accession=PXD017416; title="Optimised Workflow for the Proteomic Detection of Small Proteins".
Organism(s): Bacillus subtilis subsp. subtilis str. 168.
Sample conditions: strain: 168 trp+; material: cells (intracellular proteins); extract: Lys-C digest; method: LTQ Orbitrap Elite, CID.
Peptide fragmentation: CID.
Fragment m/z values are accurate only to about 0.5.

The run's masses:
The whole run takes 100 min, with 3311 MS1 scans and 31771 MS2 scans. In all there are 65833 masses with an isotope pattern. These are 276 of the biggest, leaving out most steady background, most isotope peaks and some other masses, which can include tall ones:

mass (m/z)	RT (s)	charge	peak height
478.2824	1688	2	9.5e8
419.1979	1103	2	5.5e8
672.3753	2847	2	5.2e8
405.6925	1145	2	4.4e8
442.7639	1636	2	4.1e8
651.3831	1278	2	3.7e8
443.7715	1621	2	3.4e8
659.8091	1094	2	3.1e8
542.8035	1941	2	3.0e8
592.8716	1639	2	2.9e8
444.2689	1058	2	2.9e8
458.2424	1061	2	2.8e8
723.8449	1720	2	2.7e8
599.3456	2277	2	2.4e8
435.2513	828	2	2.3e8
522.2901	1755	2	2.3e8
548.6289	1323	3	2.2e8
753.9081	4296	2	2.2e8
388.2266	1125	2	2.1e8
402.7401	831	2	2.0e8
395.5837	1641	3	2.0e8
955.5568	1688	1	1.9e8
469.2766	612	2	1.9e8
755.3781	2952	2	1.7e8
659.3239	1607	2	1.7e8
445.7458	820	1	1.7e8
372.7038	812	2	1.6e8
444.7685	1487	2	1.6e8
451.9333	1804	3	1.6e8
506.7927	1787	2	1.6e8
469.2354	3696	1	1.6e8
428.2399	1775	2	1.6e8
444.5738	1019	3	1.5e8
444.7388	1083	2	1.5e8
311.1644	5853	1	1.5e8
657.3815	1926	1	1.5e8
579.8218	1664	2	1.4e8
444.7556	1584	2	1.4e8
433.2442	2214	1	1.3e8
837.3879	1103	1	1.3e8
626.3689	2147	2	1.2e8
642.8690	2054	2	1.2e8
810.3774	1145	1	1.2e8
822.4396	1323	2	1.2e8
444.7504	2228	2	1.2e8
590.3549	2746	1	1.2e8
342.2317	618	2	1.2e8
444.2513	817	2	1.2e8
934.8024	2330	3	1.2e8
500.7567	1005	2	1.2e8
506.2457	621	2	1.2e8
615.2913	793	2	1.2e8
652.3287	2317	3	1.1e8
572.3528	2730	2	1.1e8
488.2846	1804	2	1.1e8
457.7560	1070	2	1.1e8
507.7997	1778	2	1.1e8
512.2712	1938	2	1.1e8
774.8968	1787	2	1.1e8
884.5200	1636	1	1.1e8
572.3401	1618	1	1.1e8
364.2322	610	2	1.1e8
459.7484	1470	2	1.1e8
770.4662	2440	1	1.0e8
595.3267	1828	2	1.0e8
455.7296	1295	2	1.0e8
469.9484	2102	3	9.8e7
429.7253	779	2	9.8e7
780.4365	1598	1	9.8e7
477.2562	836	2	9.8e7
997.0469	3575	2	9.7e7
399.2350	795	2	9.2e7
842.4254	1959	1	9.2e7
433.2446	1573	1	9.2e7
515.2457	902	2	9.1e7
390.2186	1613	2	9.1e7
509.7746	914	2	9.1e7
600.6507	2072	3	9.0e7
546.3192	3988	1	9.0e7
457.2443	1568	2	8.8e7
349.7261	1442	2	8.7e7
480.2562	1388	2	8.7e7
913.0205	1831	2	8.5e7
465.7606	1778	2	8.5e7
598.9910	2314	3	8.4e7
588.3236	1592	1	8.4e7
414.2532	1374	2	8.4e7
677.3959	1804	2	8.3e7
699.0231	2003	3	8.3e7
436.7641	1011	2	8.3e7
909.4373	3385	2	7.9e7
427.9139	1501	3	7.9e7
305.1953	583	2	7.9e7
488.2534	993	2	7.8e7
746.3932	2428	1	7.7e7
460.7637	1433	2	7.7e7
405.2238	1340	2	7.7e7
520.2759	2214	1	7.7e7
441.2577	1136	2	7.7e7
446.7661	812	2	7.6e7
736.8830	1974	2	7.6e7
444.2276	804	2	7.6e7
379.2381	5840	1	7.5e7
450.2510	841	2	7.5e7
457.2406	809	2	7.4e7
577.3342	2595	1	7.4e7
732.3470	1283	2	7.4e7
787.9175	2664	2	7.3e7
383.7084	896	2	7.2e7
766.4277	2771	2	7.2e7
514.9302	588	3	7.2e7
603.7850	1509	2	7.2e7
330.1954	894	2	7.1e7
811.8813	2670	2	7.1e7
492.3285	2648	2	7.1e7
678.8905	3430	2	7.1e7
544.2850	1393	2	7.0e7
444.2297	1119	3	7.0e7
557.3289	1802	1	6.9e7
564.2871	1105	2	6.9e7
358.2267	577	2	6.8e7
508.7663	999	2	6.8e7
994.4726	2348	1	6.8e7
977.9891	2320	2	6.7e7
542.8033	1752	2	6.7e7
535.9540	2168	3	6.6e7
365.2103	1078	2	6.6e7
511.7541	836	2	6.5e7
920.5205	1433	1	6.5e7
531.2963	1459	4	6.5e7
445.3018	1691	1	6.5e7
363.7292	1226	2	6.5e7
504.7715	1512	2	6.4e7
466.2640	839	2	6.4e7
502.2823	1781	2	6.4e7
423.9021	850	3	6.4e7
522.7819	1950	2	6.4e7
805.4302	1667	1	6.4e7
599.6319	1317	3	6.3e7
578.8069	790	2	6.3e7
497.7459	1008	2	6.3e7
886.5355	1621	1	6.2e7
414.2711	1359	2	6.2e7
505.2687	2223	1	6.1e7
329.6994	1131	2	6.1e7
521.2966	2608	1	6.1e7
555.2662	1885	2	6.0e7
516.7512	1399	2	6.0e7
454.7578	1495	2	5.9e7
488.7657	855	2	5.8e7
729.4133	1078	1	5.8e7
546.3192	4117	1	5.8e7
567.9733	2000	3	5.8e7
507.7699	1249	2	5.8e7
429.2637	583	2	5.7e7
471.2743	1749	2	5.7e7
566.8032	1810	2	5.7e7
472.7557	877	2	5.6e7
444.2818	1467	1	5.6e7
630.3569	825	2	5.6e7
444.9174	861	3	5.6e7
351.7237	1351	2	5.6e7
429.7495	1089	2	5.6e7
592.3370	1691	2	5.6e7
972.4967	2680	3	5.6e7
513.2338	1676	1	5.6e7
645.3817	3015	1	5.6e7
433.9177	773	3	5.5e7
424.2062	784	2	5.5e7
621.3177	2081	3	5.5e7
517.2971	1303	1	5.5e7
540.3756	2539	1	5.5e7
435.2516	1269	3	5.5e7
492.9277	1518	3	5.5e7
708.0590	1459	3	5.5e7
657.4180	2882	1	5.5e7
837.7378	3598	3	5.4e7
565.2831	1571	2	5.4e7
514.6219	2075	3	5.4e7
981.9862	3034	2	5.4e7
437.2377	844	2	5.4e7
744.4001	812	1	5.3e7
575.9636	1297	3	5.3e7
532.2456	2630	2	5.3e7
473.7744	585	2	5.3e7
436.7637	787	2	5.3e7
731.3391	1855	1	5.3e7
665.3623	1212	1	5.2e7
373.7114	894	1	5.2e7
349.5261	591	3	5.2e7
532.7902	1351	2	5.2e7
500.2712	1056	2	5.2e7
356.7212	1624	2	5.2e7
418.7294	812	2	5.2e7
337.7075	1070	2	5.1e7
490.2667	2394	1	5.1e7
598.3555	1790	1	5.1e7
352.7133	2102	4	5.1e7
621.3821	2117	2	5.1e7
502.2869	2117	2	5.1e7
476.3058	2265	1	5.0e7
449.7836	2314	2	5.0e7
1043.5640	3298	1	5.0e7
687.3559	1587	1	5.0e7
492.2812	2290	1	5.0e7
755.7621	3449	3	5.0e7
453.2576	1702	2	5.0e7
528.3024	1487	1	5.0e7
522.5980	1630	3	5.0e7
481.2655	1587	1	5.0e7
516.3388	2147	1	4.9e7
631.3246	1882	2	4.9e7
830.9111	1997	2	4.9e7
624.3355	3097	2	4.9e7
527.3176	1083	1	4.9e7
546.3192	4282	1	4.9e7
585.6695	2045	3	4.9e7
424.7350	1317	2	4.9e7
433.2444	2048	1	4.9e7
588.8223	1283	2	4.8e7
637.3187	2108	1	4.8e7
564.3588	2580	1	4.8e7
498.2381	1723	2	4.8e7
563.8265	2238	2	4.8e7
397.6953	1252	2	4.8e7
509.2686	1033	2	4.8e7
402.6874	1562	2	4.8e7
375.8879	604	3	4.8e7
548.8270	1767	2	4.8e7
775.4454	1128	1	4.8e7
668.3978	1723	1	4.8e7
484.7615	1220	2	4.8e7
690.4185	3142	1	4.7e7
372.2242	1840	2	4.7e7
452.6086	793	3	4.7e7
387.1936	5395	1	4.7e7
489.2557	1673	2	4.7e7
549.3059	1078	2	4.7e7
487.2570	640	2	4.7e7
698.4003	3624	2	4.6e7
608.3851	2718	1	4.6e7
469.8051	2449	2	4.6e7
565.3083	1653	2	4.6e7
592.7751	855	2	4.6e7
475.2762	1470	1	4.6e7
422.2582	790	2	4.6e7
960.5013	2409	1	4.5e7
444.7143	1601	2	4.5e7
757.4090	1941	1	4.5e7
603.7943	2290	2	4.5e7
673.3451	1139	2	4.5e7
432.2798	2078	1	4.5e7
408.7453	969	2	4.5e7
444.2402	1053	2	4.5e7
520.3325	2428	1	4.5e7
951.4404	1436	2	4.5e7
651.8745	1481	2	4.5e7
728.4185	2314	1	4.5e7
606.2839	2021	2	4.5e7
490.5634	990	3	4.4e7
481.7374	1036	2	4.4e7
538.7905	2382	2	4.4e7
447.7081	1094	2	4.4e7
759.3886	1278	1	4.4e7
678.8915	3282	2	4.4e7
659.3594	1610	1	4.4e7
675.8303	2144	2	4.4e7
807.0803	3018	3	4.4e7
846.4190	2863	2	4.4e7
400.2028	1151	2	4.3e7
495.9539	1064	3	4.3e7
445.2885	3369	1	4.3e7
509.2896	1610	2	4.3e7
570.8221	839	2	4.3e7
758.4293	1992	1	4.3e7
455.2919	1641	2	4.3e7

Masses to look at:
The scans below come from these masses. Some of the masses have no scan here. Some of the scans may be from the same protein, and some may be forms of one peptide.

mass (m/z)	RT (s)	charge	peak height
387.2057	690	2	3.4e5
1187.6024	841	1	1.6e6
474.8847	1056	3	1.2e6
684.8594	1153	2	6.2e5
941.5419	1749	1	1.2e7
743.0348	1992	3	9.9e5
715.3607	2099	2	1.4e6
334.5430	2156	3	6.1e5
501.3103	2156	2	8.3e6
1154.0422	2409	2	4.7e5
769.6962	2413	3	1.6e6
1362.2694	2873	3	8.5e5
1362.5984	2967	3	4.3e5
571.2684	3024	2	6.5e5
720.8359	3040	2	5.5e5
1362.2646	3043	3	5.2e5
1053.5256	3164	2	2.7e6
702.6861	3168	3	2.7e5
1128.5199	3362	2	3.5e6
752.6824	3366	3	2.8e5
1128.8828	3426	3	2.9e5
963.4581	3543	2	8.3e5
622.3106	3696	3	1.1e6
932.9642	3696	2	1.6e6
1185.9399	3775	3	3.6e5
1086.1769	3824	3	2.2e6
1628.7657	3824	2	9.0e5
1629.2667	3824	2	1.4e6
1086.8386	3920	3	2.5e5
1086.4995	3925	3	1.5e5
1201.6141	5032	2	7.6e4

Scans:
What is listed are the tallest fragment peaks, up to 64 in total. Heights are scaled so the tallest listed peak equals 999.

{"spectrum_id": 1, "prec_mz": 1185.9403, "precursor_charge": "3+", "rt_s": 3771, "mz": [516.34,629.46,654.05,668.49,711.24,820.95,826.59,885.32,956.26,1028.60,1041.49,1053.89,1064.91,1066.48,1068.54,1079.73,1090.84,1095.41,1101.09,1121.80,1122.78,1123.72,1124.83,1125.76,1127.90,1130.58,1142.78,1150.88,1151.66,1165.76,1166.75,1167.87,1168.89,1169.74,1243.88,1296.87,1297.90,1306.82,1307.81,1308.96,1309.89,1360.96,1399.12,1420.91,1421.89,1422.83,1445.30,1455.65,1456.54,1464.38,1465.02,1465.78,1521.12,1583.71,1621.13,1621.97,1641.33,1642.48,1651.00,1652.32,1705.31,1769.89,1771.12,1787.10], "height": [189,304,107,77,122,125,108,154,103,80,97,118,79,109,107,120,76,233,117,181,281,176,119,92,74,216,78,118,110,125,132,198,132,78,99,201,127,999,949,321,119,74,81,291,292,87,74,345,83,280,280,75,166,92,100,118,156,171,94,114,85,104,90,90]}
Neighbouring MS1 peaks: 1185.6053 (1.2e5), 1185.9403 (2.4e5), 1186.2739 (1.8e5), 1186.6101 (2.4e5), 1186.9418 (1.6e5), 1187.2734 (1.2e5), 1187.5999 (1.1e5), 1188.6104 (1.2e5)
Proposed peptide: AALPYLPEGASIITTTSVEGYNPSPMLLDYAATK at M+1 20% / AALPYLPEGASIITTTSVEGYN[Deamidated]PSPMLLDYAATK 5%
Source protein: Uncharacterized oxidoreductase YhxD (yhxD, P40398), if the peptide is right
Assigned peaks (top candidate):
- b5, 516.34
- b6, 629.46
- y12^2, 654.05
- y6, 668.49
- y13^2, 711.24
- y20^2, 1079.73
- y10, 1122.78
- y10 iso1, 1123.72
- b12-18, 1165.76
- b13, 1296.87
- b13 iso1, 1297.90
- y12, 1306.82
- y12 iso1, 1307.81
- y13, 1420.91
- y13 iso1, 1421.89
- b33^2, 1705.31
- y16, 1769.89

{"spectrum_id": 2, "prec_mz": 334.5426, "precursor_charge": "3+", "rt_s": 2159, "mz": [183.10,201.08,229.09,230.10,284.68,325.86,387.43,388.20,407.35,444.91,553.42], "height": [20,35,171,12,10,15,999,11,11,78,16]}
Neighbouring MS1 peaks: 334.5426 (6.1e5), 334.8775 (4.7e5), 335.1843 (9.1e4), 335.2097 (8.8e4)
Proposed peptide: LDPRIFIK 99%
Source protein: Uncharacterized oxidoreductase YoxD (yoxD, P14802)
Assigned peaks:
- a2, 201.08
- b2, 229.09
- y6^2, 387.43
- y7^2, 444.91

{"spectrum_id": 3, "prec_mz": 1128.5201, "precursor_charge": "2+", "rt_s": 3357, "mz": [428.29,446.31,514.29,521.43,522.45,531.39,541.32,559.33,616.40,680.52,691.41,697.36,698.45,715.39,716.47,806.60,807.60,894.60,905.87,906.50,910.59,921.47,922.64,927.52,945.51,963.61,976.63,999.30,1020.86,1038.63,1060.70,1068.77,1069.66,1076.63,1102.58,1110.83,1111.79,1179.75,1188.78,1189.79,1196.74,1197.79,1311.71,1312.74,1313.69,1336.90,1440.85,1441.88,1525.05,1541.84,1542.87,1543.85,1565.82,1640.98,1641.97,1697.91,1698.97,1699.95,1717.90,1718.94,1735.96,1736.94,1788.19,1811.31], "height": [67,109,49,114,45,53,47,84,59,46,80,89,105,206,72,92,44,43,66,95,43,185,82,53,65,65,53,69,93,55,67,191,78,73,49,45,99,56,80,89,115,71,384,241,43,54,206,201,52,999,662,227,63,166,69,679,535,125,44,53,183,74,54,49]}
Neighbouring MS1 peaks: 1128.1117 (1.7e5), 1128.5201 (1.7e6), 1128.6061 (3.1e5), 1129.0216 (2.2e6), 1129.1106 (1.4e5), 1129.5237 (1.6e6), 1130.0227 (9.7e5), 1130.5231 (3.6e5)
Proposed peptide: SENDIGVTEDQFDDAVNFLK 99%
Source protein: Uncharacterized protein YjcQ (yjcQ, O31639)
Assigned peaks:
- b4-18, 428.29
- b4, 446.31
- y4, 521.43
- y4 iso1, 522.45
- a5, 531.39
- b5-18, 541.32
- b5, 559.33
- b6, 616.40
- y6, 691.41
- b7-18, 697.36
- b7-17, 698.45
- b7, 715.39
- b7 iso1, 716.47
- y7, 806.60
- y7 iso1, 807.60
- y8, 921.47
- y8 iso1, 922.64
- b9-18, 927.52
- b9, 945.51
- y17^2, 963.61
- y18^2, 1020.86
- b10, 1060.70
- y9, 1068.77
- y9 iso1, 1069.66
- y10-17, 1179.75
- b11, 1188.78
- y10, 1196.74
- y10 iso1, 1197.79
- y11, 1311.71
- y11 iso1, 1312.74
- y12, 1440.85
- y12 iso1, 1441.88
- y13, 1541.84
- y13 iso1, 1542.87
- b14, 1565.82
- y14, 1640.98
- y14 iso1, 1641.97
- y15, 1697.91
- y15 iso1, 1698.97
- b16-18, 1717.90
- b16-17, 1718.94
- b16, 1735.96
- b16 iso1, 1736.94

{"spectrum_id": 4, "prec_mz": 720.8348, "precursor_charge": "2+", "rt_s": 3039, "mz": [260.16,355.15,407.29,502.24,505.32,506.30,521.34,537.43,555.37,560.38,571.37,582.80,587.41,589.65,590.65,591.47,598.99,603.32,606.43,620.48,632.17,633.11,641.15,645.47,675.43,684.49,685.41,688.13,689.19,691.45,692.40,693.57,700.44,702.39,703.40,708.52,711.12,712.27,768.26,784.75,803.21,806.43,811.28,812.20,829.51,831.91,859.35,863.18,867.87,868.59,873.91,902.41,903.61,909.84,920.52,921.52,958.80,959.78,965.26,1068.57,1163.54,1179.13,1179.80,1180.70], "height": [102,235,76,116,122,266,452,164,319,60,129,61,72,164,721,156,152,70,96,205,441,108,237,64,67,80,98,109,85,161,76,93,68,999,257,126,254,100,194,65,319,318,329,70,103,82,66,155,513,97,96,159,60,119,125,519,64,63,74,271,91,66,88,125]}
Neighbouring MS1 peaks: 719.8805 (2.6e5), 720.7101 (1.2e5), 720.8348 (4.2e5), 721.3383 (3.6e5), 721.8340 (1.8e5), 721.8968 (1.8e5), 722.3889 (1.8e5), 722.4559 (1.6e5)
Against scan 3, the neutral mass is about 815.37 Da lighter. Shared peaks include scan 3's y4, y6, y7, y8 and y9. Moved by the same mass: that scan's b16 to 920.52 (b8 here).
Proposed peptide: EDQFDDAVNFLK 99%
Source protein: Uncharacterized protein YjcQ (yjcQ, O31639)
Assigned peaks:
- y2, 260.16
- b3-18, 355.15
- y3, 407.29
- b4-18, 502.24
- y4, 521.34
- y10^2, 598.99
- y5-17, 603.32
- y5, 620.48
- y6, 691.45
- y6 iso1, 692.40
- y7, 806.43
- b8-18, 902.41
- b8, 920.52
- y8, 921.52
- y9, 1068.57
- b10-18, 1163.54

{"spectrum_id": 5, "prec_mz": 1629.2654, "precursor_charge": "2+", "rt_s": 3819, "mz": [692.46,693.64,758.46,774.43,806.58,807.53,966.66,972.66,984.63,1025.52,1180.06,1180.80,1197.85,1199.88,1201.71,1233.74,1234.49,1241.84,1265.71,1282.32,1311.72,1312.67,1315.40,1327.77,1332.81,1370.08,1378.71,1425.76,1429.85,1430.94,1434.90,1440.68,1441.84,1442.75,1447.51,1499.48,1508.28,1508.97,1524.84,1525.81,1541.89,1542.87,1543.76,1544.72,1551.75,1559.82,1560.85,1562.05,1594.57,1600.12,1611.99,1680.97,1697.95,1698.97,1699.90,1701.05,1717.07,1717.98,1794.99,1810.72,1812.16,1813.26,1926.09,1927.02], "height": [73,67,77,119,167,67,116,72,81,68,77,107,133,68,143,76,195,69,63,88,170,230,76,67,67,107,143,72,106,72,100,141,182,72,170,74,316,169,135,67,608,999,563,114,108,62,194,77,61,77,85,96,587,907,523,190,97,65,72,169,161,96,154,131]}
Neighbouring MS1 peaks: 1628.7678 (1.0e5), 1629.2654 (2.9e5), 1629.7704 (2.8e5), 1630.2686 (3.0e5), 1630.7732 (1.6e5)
Against scan 3, the neutral mass is about 1001.49 Da heavier. The peaks in common include scan 3's y7, y11, y12, y13 and y15. Moved by the same mass: scan 3's b4 to 1447.51 (b13 here), b5 to 1560.85 (b14 here), b7 to 1717.07 (b16 here).
Proposed peptide: EIFEGN[Deamidated]TPLSENDIGVTEDQFDDAVNFLK 65% / EIFEGNTPLSEN[Deamidated]DIGVTEDQFDDAVNFLK 20%
Source protein: Uncharacterized protein YjcQ (yjcQ, O31639)
Assigned peaks (top candidate):
- b7-18, 774.43
- y7, 806.58
- y7 iso1, 807.53
- b9-18, 984.63
- b11-17, 1201.71
- y22^2, 1233.74
- y11, 1311.72
- b12, 1332.81
- y26-18^2, 1425.76
- b13-18, 1429.85
- b13-18 iso1, 1430.94
- y26^2, 1434.90
- y12, 1440.68
- b13, 1447.51
- y27-18^2, 1499.48
- y27^2, 1508.28
- y13-17, 1524.84
- y13-17 iso1, 1525.81
- y13, 1541.89
- b14-18, 1542.87
- b14-18 iso1, 1543.76
- b14, 1560.85
- b14 iso1, 1562.05
- y15-17, 1680.97
- y15, 1697.95
- b16-18, 1698.97
- b16-18 iso1, 1699.90
- b16, 1717.07
- b16 iso1, 1717.98
- y17, 1926.09
- y17 iso1, 1927.02

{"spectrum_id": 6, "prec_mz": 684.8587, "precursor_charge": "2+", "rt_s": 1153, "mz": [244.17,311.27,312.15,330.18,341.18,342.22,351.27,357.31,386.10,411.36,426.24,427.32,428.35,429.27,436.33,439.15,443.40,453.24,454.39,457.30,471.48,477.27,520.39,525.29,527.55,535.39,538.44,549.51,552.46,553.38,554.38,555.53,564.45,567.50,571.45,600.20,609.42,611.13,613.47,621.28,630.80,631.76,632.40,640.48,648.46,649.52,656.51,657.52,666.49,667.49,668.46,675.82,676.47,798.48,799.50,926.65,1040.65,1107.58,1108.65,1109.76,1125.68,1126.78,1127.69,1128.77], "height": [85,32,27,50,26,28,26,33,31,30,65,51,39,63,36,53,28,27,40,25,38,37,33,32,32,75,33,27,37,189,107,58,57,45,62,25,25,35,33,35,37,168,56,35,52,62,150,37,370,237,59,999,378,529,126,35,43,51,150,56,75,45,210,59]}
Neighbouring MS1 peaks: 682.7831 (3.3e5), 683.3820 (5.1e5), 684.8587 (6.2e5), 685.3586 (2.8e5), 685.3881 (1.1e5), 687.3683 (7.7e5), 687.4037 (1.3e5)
Proposed peptide: QISGGQPTENIPK 99%
Source protein: Uncharacterized oxidoreductase YhxD (yhxD, P40398)
Assigned peaks:
- y2, 244.17
- b3-18, 311.27
- y6^2, 351.27
- y3, 357.31
- b5-17, 426.24
- b5, 443.40
- y4-17, 454.39
- y4, 471.48
- b6-18, 553.38
- b6, 571.45
- a7, 640.48
- b7, 668.46
- p-18^2, 675.82
- y7, 798.48
- y7 iso1, 799.50
- y8, 926.65
- y10, 1040.65
- b11-18, 1107.58
- b11-17, 1108.65
- b11, 1125.68
- b11 iso1, 1126.78
- y11, 1127.69
- y11 iso1, 1128.77

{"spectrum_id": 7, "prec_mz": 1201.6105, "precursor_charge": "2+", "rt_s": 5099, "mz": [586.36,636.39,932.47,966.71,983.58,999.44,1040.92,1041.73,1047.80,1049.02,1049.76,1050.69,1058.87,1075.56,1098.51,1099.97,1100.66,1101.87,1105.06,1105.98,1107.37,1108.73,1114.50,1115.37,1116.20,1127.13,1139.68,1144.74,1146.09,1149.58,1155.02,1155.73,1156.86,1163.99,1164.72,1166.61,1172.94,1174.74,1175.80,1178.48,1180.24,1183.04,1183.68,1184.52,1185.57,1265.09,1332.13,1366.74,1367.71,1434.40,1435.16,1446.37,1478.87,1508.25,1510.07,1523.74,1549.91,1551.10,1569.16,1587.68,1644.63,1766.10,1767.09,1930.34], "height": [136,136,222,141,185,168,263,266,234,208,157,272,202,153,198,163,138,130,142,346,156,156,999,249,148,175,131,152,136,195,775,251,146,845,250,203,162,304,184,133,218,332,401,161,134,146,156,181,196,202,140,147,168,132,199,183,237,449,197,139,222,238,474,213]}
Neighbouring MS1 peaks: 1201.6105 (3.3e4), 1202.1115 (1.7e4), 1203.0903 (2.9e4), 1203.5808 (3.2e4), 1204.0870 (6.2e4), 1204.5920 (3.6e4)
Proposed peptide: no peptide assigned

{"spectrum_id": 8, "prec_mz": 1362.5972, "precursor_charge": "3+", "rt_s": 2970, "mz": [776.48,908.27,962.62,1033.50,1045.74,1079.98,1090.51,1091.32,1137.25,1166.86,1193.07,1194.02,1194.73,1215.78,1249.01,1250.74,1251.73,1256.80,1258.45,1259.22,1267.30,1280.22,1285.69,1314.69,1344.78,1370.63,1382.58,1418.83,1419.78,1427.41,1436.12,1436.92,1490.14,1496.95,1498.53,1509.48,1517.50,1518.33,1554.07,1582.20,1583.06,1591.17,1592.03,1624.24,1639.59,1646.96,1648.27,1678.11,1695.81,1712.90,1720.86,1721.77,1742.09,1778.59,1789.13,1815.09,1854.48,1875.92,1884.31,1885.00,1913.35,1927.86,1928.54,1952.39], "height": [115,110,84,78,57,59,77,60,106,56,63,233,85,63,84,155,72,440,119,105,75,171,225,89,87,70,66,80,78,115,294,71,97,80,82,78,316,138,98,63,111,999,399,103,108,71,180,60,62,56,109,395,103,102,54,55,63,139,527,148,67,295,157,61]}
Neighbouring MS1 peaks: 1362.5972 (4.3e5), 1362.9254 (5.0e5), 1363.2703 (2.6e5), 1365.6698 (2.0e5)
Proposed peptide: C[Carbamidomethyl]ASPNDFIFYNQLEGGN[Deamidated]GSVVHSGDN[Deamidated]LTGAGEGDDENVK 90%
Source protein: General stress protein 16U (yceD, P80875)
Assigned peaks:
- y7, 776.48
- y9, 962.62
- y10, 1033.50
- y22^2, 1079.98
- y11, 1090.51
- y11 iso1, 1091.32
- y23^2, 1137.25
- y25^2, 1194.02
- b10, 1215.78
- y36^3, 1256.80
- y26^2, 1258.45
- y37^3, 1285.69
- y29-18^2, 1427.41
- y29^2, 1436.12
- y30^2, 1517.50
- y31^2 or b31^2, 1591.17
- b32-18^2, 1646.96
- b34^2, 1742.09
- y36^2, 1884.31
- y37^2, 1927.86

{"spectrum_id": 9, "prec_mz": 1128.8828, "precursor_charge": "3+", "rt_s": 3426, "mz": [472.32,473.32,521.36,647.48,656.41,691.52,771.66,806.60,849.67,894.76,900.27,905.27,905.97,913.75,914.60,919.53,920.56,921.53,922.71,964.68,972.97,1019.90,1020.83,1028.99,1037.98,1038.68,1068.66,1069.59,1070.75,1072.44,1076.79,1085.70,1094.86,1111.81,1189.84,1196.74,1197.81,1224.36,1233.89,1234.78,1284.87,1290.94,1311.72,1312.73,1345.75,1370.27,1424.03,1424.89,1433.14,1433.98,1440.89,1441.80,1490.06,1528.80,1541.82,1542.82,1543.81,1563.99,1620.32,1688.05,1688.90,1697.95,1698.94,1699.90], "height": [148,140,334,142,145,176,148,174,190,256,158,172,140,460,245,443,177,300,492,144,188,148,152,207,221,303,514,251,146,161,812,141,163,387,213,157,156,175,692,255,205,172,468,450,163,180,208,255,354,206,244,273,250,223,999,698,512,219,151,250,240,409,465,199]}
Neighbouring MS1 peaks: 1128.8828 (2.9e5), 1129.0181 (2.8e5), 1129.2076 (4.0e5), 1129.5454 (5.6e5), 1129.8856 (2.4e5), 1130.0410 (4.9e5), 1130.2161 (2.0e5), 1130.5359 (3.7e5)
Compared with scan 3, this peptide measures about 1128.60 Da heavier. Shared peaks include that scan's y8, y9, y10, y11, y12, y13, y15 and y18^2. Moved by the same mass: that scan's b5 to 1688.05 (b15 here).
Proposed peptide: KEIFEGNTPLSENDIGVTEDQFDDAVNFLK 90%
Source protein: Uncharacterized protein YjcQ (yjcQ, O31639)
Assigned peaks:
- y4, 521.36
- b5, 647.48
- y11^2, 656.41
- y6, 691.52
- y13^2, 771.66
- y7, 806.60
- y15^2, 849.67
- y16^2, 905.97
- b17-18^2, 913.75
- b8, 919.53
- b8 iso1, 920.56
- y8, 921.53
- b17^2, 922.71
- b18^2, 972.97
- y18^2, 1020.83
- b19^2, 1037.98
- y9, 1068.66
- y9 iso1, 1069.59
- y10, 1196.74
- y22^2, 1233.89
- y11, 1311.72
- y11 iso1, 1312.73
- b12, 1345.75
- b26^2, 1433.14
- y12, 1440.89
- b13-18, 1441.80
- b27^2, 1490.06
- y13, 1541.82
- y13 iso1, 1542.82
- b15, 1688.05
- b15 iso1, 1688.90
- y15, 1697.95
- y15 iso1, 1698.94

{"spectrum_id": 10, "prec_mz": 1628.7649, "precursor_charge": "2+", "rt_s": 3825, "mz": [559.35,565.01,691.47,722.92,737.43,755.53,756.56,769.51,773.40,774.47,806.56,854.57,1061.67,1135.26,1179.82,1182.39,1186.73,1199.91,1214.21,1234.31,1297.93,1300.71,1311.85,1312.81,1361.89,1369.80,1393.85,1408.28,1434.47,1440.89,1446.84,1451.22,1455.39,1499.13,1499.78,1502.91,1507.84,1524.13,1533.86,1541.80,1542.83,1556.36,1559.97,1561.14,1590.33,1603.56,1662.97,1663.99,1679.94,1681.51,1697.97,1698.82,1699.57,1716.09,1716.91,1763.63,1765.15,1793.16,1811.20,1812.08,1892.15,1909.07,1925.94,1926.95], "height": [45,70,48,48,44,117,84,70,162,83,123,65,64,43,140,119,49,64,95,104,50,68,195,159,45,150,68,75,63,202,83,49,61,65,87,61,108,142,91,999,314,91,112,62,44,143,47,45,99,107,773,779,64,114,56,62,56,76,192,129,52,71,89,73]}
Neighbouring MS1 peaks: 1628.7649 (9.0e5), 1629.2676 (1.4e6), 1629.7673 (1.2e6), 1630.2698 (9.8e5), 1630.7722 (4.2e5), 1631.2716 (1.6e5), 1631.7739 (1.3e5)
Compared with scan 9, this peptide measures about 128.11 Da lighter. Recurring here: that scan's y6, y7, y11, y12, y13 and y15. Moved by the same mass: scan 9's b15 to 1559.97 (b14 here).
Proposed peptide: EIFEGNTPLSENDIGVTEDQFDDAVNFLK 90%
Source protein: Uncharacterized protein YjcQ (yjcQ, O31639)
Assigned peaks:
- y6, 691.47
- b7-18, 773.40
- y7, 806.56
- y10-17, 1179.82
- b11-18, 1199.91
- y11, 1311.85
- y11 iso1, 1312.81
- y25^2, 1369.80
- y26^2, 1434.47
- y12, 1440.89
- b13, 1446.84
- y27^2, 1507.84
- y13, 1541.80
- y13 iso1, 1542.83
- b14, 1559.97
- b14 iso1, 1561.14
- y15-18, 1679.94
- y15, 1697.97
- y15 iso1, 1698.82
- b16, 1716.09
- b16 iso1, 1716.91
- y16-18, 1793.16
- y16, 1811.20
- y16 iso1, 1812.08
- y17-17, 1909.07
- y17, 1925.94
- y17 iso1, 1926.95

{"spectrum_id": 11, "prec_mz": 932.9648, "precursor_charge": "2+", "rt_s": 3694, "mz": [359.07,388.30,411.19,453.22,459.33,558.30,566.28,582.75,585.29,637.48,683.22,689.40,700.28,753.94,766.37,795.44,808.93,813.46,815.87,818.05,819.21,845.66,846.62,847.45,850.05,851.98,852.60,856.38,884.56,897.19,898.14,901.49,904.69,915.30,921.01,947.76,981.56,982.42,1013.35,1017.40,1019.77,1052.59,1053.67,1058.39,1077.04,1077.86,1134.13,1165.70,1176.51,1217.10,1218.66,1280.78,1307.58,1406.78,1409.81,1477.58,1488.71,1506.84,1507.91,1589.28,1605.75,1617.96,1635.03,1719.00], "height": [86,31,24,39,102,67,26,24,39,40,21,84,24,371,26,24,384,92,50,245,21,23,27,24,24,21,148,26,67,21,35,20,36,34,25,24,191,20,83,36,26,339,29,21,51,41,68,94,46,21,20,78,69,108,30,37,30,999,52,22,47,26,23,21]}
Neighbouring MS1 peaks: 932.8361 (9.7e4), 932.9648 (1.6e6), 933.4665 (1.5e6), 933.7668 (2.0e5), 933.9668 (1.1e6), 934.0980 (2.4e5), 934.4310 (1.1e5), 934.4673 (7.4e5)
Proposed peptide: VMQPEDLAEYMVAQLK 99%
Source protein: Uncharacterized oxidoreductase YoxD (yoxD, P14802)
Assigned peaks:
- b3, 359.07
- y3, 388.30
- y4, 459.33
- y5, 558.30
- b5, 585.29
- b6-17, 683.22
- y6, 689.40
- b6, 700.28
- y13^2, 753.94
- b7-18, 795.44
- y14-18^2, 808.93
- b7, 813.46
- y14^2, 818.05
- y7, 852.60
- b8, 884.56
- y8, 981.56
- y8 iso1, 982.42
- b9, 1013.35
- y9, 1052.59
- y9 iso1, 1053.67
- y10, 1165.70
- b10, 1176.51
- y11, 1280.78
- b11, 1307.58
- b12, 1406.78
- y12, 1409.81
- b13, 1477.58
- y13-18, 1488.71
- y13, 1506.84
- y13 iso1, 1507.91
- b14, 1605.75
- b15, 1719.00

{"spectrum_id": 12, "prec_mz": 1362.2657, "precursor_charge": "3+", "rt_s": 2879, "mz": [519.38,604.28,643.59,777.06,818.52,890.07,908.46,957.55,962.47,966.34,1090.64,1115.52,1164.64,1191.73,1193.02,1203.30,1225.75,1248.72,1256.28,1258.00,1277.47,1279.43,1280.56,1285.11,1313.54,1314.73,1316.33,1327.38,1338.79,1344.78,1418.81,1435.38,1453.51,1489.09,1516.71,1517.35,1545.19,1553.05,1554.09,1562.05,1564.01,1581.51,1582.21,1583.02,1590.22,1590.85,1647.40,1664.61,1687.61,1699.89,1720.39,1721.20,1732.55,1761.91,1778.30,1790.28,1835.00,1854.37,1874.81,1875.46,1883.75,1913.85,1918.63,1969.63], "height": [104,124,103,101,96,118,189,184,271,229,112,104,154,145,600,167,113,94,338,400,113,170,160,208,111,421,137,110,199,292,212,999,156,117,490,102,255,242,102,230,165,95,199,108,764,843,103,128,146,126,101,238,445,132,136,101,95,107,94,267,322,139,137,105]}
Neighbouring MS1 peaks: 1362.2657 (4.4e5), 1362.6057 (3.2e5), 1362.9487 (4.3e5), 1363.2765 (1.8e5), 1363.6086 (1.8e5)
Proposed peptide: C[Carbamidomethyl]ASPN[Deamidated]DFIFYNQLEGGNGSVVHSGDNLTGAGEGDDENVK 25% / C[Carbamidomethyl]ASPNDFIFYNQLEGGNGSVVHSGDNLTGAGEGDDENVK at M+1 10%
Source protein: General stress protein 16U (yceD, P80875), if the peptide is right
Assigned peaks (top candidate):
- y5, 604.28
- y24^3, 777.06
- y19^2 or y29^3, 957.55
- y9, 962.47
- y11, 1090.64
- y24^2, 1164.64
- y12, 1191.73
- y25^2, 1193.02
- y36^3, 1256.28
- y26^2, 1258.00
- b11-17, 1313.54
- y14, 1418.81
- y29^2, 1435.38
- y30^2, 1516.71
- y31^2, 1590.22
- y16 or b31^2, 1590.85
- y33^2, 1720.39
- b34-18^2, 1732.55
- y34^2, 1778.30
- b36-18^2, 1854.37
- y36^2, 1883.75
- y19, 1913.85
- y37-18^2, 1918.63

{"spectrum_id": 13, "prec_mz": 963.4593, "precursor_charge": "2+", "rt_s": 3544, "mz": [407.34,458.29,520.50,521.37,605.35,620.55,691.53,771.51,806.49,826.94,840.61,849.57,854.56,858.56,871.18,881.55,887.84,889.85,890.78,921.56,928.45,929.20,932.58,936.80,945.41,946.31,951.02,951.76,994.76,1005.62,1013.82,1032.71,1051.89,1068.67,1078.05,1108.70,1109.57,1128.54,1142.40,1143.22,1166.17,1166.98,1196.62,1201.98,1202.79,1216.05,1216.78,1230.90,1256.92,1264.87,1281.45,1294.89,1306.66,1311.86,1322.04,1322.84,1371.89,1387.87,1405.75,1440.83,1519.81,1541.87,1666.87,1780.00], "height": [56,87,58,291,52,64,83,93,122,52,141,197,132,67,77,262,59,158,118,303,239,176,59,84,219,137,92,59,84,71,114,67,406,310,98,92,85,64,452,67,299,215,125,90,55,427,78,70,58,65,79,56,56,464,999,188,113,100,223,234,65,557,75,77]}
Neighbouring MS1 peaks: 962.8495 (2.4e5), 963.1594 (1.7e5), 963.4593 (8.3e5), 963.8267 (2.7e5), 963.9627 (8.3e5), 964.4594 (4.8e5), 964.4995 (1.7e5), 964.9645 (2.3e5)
Relative to scan 3, this peptide measures about 330.12 Da lighter. Shared peaks include that scan's y6, y7, y8, y9, y10, y11, y12 and y13. Shifted by that mass: that scan's b11 to 858.56 (b8 here), b16 to 1405.75 (b13 here).
Proposed peptide: DIGVTEDQFDDAVNFLK 99%
Source protein: Uncharacterized protein YjcQ (yjcQ, O31639)
Assigned peaks:
- y3, 407.34
- a5, 458.29
- y4, 521.37
- y5, 620.55
- y6, 691.53
- y13^2, 771.51
- y7, 806.49
- y15-18^2 or b8-18, 840.61
- y15^2, 849.57
- b8, 858.56
- y8, 921.56
- b9, 1005.62
- y9, 1068.67
- y10, 1196.62
- b12, 1306.66
- y11, 1311.86
- b13-18, 1387.87
- b13, 1405.75
- y12, 1440.83
- b14, 1519.81
- y13, 1541.87
- b15, 1666.87
- b16, 1780.00

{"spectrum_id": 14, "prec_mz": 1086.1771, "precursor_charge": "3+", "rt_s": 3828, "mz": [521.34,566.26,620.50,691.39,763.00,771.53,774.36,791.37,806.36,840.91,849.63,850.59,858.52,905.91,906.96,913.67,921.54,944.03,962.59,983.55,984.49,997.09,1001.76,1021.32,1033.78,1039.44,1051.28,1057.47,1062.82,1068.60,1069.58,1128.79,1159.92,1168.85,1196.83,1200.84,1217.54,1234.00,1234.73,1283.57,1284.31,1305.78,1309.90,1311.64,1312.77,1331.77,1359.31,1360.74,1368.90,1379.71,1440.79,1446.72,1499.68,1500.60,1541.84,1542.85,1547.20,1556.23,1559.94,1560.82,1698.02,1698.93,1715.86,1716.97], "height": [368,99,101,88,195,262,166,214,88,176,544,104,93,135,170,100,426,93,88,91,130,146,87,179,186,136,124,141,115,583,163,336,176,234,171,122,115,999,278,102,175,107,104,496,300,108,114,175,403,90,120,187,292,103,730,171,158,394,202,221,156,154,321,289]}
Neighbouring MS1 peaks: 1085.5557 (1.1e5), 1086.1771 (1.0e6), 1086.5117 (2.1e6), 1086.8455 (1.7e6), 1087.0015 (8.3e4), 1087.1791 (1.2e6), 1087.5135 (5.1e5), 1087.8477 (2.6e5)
The same neutral mass as scan 10, at another charge and at about the same time. The peaks in common include scan 10's b13, b16, y6, y7, y11, y12 and y13.
Proposed peptide: EIFEGNTPLSENDIGVTEDQFDDAVNFLK 99%
Source protein: Uncharacterized protein YjcQ (yjcQ, O31639)
Assigned peaks:
- y4, 521.34
- y5, 620.50
- y6, 691.39
- y13^2 or b14-18^2, 771.53
- b7-17, 774.36
- b7, 791.37
- y7, 806.36
- y15^2, 849.63
- b16^2, 858.52
- y16^2, 905.91
- y8, 921.54
- b9-18, 983.55
- b9-17, 984.49
- y9, 1068.60
- y9 iso1, 1069.58
- y20^2, 1128.79
- b21^2, 1168.85
- b11, 1217.54
- y22^2, 1234.00
- b23^2, 1283.57
- y23^2, 1284.31
- y11, 1311.64
- y11 iso1, 1312.77
- b12, 1331.77
- b25^2, 1368.90
- y12, 1440.79
- b13, 1446.72
- y13, 1541.84
- y13 iso1, 1542.85
- b16, 1715.86
- b16 iso1, 1716.97

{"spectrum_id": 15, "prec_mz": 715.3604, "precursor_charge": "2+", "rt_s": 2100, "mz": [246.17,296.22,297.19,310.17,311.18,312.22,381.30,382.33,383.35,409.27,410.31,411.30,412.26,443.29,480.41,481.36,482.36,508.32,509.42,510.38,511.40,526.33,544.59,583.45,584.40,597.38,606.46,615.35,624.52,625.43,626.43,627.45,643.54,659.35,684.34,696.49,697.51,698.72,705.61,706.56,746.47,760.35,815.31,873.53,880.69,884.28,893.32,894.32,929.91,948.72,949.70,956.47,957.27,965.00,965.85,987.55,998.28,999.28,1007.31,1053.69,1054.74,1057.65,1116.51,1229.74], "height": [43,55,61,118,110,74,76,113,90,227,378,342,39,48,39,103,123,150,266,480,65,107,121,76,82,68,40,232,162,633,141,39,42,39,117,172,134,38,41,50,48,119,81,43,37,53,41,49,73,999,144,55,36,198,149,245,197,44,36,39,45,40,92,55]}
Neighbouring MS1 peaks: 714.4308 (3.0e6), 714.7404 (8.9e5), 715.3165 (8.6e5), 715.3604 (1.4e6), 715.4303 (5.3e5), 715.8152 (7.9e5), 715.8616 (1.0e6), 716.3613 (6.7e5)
Proposed peptide: SIELNLTDGNPEK 75%
Source protein: Uncharacterized oxidoreductase YoxD (yoxD, P14802), if the peptide is right
Assigned peaks:
- b4, 443.29
- y5-18, 526.33
- y11^2, 615.35
- y6, 659.35
- p-18^2, 706.56
- y7, 760.35
- y8, 873.53
- y9, 987.55
- b10, 1057.65
- y11, 1229.74

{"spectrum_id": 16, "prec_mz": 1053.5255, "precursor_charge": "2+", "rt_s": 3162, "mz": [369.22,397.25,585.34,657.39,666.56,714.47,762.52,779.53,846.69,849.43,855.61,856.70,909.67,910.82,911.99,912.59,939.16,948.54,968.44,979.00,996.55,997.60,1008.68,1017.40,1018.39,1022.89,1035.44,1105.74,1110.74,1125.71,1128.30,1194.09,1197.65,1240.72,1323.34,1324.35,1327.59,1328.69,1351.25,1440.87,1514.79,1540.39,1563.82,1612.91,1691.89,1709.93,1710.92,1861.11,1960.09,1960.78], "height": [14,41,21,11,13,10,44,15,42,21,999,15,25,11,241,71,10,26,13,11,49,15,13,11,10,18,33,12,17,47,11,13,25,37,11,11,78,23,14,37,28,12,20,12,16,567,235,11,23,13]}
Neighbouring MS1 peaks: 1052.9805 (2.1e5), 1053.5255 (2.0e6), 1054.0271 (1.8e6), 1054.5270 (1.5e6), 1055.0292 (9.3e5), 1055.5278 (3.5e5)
Proposed peptide: AVLIPGDLSDESFC[Carbamidomethyl]QDLVK 99%
Source protein: Uncharacterized oxidoreductase YhxD (yhxD, P40398)
Assigned peaks:
- y5-17, 585.34
- b7, 666.56
- y6, 762.52
- y15-18^2, 846.69
- y15^2, 855.61
- y7, 909.67
- y7 iso1, 910.82
- y16^2, 911.99
- y8, 996.55
- y8 iso1, 997.60
- b11, 1110.74
- y9, 1125.71
- b12, 1197.65
- y10, 1240.72
- y11, 1327.59
- y11 iso1, 1328.69
- y12, 1440.87
- y15-18, 1691.89
- y15, 1709.93
- y15 iso1, 1710.92
- b18, 1960.09

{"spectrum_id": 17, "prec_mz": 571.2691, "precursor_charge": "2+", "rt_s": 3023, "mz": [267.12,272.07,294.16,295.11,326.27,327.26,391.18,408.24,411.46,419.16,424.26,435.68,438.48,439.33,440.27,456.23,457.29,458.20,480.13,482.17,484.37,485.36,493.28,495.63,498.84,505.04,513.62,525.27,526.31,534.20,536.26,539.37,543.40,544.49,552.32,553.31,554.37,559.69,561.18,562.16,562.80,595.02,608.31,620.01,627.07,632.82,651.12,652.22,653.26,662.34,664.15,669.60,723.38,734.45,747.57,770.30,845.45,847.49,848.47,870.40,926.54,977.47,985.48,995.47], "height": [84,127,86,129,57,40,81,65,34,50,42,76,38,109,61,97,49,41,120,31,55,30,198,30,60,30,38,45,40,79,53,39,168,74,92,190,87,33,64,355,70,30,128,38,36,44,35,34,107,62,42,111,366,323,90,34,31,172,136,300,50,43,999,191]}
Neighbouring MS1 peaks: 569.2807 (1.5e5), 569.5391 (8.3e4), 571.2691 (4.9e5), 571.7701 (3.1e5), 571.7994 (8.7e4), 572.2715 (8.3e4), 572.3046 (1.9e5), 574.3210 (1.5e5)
Proposed peptide: GVDFDQWFK 99%
Source protein: Putative carbonic anhydrase YtiB (ytiB, O34872)
Assigned peaks:
- b3, 272.07
- y2, 294.16
- a4, 391.18
- b4, 419.16
- y6^2, 435.68
- y3, 480.13
- y7^2, 493.28
- b5, 534.20
- p-18^2, 562.16
- y4, 608.31
- b6, 662.34
- y5, 723.38
- y6, 870.40
- b8-18, 977.47
- y7, 985.48
- b8, 995.47

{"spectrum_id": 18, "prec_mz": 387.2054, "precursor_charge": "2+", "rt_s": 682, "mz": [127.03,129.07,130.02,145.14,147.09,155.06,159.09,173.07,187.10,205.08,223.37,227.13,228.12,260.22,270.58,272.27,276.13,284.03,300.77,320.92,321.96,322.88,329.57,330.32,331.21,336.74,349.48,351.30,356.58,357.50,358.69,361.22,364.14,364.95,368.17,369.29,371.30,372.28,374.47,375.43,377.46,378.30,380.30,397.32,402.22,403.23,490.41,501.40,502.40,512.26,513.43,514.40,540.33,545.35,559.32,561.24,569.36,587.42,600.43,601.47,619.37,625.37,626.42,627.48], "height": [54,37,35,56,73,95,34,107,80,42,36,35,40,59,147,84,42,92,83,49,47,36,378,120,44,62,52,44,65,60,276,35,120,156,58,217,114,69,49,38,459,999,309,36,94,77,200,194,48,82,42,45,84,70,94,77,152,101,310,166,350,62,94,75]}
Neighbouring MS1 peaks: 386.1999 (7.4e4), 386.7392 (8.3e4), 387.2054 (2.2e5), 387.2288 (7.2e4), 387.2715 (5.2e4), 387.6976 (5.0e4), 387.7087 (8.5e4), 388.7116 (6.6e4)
Proposed peptide: GPELTEK 99%
Source protein: Uncharacterized protein YjcQ (yjcQ, O31639)
Assigned peaks:
- a2, 127.03
- y1, 147.09
- b2, 155.06
- y2, 276.13
- b3, 284.03
- y6^2, 358.69
- p-18^2, 378.30
- b4, 397.32
- y4, 490.41
- y5, 619.37

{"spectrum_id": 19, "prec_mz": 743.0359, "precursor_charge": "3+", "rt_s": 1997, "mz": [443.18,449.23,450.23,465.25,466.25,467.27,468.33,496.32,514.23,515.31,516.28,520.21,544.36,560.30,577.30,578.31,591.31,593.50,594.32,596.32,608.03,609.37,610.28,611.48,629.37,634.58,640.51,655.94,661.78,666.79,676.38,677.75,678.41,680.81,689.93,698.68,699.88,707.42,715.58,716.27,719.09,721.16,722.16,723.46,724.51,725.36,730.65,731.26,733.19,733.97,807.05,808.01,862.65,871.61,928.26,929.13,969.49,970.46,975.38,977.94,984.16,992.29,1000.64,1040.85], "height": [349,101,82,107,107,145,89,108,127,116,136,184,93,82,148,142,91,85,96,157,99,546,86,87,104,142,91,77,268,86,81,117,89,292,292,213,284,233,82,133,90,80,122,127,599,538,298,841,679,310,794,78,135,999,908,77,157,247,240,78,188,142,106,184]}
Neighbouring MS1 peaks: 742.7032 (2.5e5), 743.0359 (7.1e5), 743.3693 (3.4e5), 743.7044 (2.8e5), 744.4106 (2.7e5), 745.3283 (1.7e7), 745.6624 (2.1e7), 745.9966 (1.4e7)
Proposed peptide: FIVPSATDQ[Deamidated]DLQ[Deamidated]EFSRMLK 25% / FIVPSATDQDLQ[Deamidated]EFSR[Deamidated]MLK 5%
Source protein: Type IV secretion system protein VirB4 (Bsb_14, B7U591), if the peptide is right
Assigned peaks (top candidate):
- b5, 544.36
- y10^2 or y5, 634.58
- b7, 716.27
- y13^2, 807.05
- y17^2, 984.16
- y18^2 or b18^2, 1040.85

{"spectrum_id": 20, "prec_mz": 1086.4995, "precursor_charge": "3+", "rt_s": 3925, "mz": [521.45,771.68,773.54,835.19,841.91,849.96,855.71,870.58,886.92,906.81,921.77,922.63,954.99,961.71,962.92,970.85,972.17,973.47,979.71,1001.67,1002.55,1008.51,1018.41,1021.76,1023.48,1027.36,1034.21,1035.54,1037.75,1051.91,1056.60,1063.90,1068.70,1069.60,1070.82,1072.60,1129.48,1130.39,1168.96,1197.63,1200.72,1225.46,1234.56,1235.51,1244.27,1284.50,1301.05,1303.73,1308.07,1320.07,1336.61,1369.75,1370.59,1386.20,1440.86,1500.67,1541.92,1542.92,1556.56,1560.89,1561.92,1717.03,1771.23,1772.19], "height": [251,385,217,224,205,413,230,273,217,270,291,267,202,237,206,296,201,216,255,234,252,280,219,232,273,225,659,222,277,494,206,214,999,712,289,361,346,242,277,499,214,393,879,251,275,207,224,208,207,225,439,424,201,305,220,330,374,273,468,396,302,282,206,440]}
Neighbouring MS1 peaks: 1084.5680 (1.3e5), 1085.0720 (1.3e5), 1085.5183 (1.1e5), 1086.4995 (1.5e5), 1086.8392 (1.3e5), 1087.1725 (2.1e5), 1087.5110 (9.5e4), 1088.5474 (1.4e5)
Against scan 14, this peptide measures about 0.97 Da heavier. Shared peaks include that scan's y4, y8, y9 and y15^2.
Proposed peptide: EIFEGNTPLSENDIGVTEDQ[Deamidated]FDDAVNFLK 50% / EIFEGNTPLSENDIGVTEDQFDDAVN[Deamidated]FLK 20% / EIFEGNTPLSEN[Deamidated]DIGVTEDQFDDAVNFLK 10%
Source protein: Uncharacterized protein YjcQ (yjcQ, O31639), if the peptide is right
Assigned peaks (top candidate):
- y4, 521.45
- b14-18^2, 771.68
- b7-18, 773.54
- y15^2, 849.96
- b8-18, 870.58
- y16^2, 906.81
- y8, 921.77
- b9, 1001.67
- y9, 1068.70
- y9 iso1, 1069.60
- y20^2, 1129.48
- y10, 1197.63
- b11-17, 1200.72
- y22^2, 1234.56
- b23^2 or y23^2, 1284.50
- a12, 1303.73
- b28^2, 1556.56

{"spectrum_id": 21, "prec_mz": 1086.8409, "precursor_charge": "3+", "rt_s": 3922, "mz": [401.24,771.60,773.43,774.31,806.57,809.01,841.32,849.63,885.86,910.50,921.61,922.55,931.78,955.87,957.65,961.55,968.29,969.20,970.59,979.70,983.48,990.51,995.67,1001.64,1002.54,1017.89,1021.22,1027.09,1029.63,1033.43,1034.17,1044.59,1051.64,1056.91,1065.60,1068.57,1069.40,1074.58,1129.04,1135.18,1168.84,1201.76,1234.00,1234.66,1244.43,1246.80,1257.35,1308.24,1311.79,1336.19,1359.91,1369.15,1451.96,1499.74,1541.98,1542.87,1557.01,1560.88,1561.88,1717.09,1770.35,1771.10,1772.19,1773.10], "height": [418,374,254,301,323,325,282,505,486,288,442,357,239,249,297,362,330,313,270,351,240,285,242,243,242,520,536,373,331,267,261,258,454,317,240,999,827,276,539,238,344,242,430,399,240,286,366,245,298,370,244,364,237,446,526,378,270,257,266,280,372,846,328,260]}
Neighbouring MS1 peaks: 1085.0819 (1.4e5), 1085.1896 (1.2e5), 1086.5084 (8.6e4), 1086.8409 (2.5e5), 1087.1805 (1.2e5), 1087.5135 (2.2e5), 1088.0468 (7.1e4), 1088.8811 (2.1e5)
Proposed peptide: EIFEGNTPLSEN[Deamidated]DIGVTEDQFDDAVNFLK at M+1 90%
Source protein: Uncharacterized protein YjcQ (yjcQ, O31639)
Assigned peaks:
- y13^2, 771.60
- b7-18, 773.43
- y7, 806.57
- y15^2, 849.63
- y8, 921.61
- b9-18, 983.48
- b9, 1001.64
- y18^2, 1021.22
- y9, 1068.57
- y9 iso1, 1069.40
- y20^2, 1129.04
- y22^2, 1234.00
- y11, 1311.79
- b25^2, 1369.15
- b27^2, 1499.74
- y13, 1541.98
- y13 iso1, 1542.87
- b14, 1560.88
- b14 iso1, 1561.88
- b16, 1717.09

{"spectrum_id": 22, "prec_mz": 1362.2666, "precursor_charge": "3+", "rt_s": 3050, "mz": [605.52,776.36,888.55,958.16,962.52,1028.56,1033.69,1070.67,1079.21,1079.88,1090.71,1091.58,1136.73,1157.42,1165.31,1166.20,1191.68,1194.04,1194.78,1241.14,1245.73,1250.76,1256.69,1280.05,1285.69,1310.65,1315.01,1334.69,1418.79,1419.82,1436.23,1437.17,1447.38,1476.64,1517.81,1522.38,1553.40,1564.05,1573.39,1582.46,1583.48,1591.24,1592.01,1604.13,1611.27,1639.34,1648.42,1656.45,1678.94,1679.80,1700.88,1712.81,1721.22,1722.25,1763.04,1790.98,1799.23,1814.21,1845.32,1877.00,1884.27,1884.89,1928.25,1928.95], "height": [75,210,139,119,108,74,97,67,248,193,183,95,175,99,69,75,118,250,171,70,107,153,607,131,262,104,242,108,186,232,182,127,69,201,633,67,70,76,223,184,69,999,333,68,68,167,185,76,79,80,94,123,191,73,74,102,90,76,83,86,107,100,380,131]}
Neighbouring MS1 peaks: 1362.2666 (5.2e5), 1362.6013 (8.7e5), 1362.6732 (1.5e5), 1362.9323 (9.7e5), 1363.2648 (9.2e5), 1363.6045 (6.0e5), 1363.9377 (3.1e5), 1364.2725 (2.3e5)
Proposed peptide: C[Carbamidomethyl]ASPNDFIFYNQLEGGN[Deamidated]GSVVHSGDNLTGAGEGDDENVK 45% / C[Carbamidomethyl]ASPNDFIFYNQLEGGNGSVVHSGDN[Deamidated]LTGAGEGDDENVK 30%
Source protein: General stress protein 16U (yceD, P80875), if the peptide is right
Assigned peaks (top candidate):
- y7, 776.36
- b8-17 or y8-17, 888.55
- y9, 962.52
- y10, 1033.69
- y22^2, 1079.21
- y11, 1090.71
- y11 iso1, 1091.58
- y23^2, 1136.73
- y24^2, 1165.31
- y12, 1191.68
- y36^3, 1256.69
- y37^3, 1285.69
- y27^2, 1315.01
- y14, 1418.79
- b30-18^2, 1553.40
- y33^2, 1721.22
- b35^2, 1799.23
- y36^2, 1884.27
- b17, 1928.95

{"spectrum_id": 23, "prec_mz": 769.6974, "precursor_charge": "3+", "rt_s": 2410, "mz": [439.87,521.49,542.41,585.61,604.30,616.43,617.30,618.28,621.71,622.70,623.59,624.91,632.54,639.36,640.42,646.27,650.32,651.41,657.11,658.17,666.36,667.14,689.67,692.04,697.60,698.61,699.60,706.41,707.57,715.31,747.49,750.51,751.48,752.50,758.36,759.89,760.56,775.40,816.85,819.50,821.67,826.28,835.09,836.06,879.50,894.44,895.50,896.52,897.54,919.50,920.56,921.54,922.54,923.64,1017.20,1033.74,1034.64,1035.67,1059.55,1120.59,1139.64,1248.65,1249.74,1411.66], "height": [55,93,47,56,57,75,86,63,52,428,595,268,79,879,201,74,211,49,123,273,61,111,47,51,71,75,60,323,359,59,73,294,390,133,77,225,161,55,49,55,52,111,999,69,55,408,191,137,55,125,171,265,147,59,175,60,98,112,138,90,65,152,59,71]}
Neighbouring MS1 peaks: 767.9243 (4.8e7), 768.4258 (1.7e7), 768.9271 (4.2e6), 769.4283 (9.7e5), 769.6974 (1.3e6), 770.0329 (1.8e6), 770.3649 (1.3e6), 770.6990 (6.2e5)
Proposed peptide: AFFHDEFPEQYQEPPGLQK 99%
Source protein: Uncharacterized oxidoreductase YhxD (yhxD, P40398)
Assigned peaks:
- y9-18^2, 521.49
- y5, 542.41
- b10^2, 624.91
- y6, 639.36
- y6 iso1, 640.42
- y11-17^2 or y11-18^2, 650.32
- b11^2, 706.41
- y12^2, 707.57
- b6, 747.49
- y7-18, 750.51
- b13^2, 835.09
- y8-17, 879.50
- b7, 894.44
- b7 iso1, 895.50
- y8, 896.52
- y8 iso1, 897.54
- b17^2, 1017.20
- y9, 1059.55
- b9, 1120.59
- b10, 1248.65
- b10 iso1, 1249.74
- b11, 1411.66

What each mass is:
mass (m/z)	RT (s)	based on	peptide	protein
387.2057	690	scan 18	GPELTEK	yjcQ
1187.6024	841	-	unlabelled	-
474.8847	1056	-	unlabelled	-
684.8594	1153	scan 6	QISGGQPTENIPK	yhxD
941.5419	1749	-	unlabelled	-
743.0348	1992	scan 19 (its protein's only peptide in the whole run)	FIVPSATDQ[Deamidated]DLQ[Deamidated]EFSRMLK (only a guess)	Type IV secretion system protein VirB4 (B7U591), if the peptide is right (rests on one peptide)
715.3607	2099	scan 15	SIELNLTDGNPEK (uncertain)	yoxD, if the peptide is right
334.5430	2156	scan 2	LDPRIFIK	yoxD
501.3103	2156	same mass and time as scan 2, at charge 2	LDPRIFIK	yoxD
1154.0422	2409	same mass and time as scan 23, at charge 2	AFFHDEFPEQYQEPPGLQK	yhxD
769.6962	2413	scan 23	AFFHDEFPEQYQEPPGLQK	yhxD
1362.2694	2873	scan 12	C[Carbamidomethyl]ASPN[Deamidated]DFIFYNQLEGGNGSVVHSGDNLTGAGEGDDENVK (only a guess)	yceD, if the peptide is right
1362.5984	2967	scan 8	C[Carbamidomethyl]ASPNDFIFYNQLEGGN[Deamidated]GSVVHSGDN[Deamidated]LTGAGEGDDENVK	yceD
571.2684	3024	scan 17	GVDFDQWFK	ytiB
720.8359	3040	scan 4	EDQFDDAVNFLK	yjcQ
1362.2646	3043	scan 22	C[Carbamidomethyl]ASPNDFIFYNQLEGGN[Deamidated]GSVVHSGDNLTGAGEGDDENVK (only a guess)	yceD, if the peptide is right
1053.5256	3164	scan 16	AVLIPGDLSDESFC[Carbamidomethyl]QDLVK	yhxD
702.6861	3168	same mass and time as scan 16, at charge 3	AVLIPGDLSDESFC[Carbamidomethyl]QDLVK	yhxD
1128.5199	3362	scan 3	SENDIGVTEDQFDDAVNFLK	yjcQ
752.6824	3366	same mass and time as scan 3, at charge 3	SENDIGVTEDQFDDAVNFLK	yjcQ
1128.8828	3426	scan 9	KEIFEGNTPLSENDIGVTEDQFDDAVNFLK	yjcQ
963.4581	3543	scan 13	DIGVTEDQFDDAVNFLK	yjcQ
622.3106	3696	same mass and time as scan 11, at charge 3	VMQPEDLAEYMVAQLK	yoxD
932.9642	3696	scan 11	VMQPEDLAEYMVAQLK	yoxD
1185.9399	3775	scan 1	AALPYLPEGASIITTTSVEGYNPSPMLLDYAATK at M+1 (only a guess)	yhxD, if the peptide is right
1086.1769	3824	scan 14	EIFEGNTPLSENDIGVTEDQFDDAVNFLK	yjcQ
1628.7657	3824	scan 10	EIFEGNTPLSENDIGVTEDQFDDAVNFLK	yjcQ
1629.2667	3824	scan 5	EIFEGN[Deamidated]TPLSENDIGVTEDQFDDAVNFLK (site uncertain)	yjcQ
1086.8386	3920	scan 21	EIFEGNTPLSEN[Deamidated]DIGVTEDQFDDAVNFLK at M+1	yjcQ
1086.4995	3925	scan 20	EIFEGNTPLSENDIGVTEDQ[Deamidated]FDDAVNFLK (uncertain)	yjcQ, if the peptide is right
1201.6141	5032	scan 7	unlabelled	-

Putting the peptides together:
- Scans 2 and 11: 2 peptides of Uncharacterized oxidoreductase YoxD (yoxD, P14802). These scans cover residues 206-229 of its 238 residues. Scan 15 may belong here too.
- Scans 3, 4, 5, 9, 10, 13, 14, 18 and 21: 6 peptides of Uncharacterized protein YjcQ (yjcQ, O31639). These scans cover residues 12-41 and 62-68 of its 94 residues. Scan 20 may belong here too.
- Scans 6, 16 and 23: 3 peptides of Uncharacterized oxidoreductase YhxD (yhxD, P40398). These scans cover residues 12-30, 104-122 and 239-251 of its 299 residues. Scan 1 may belong here too.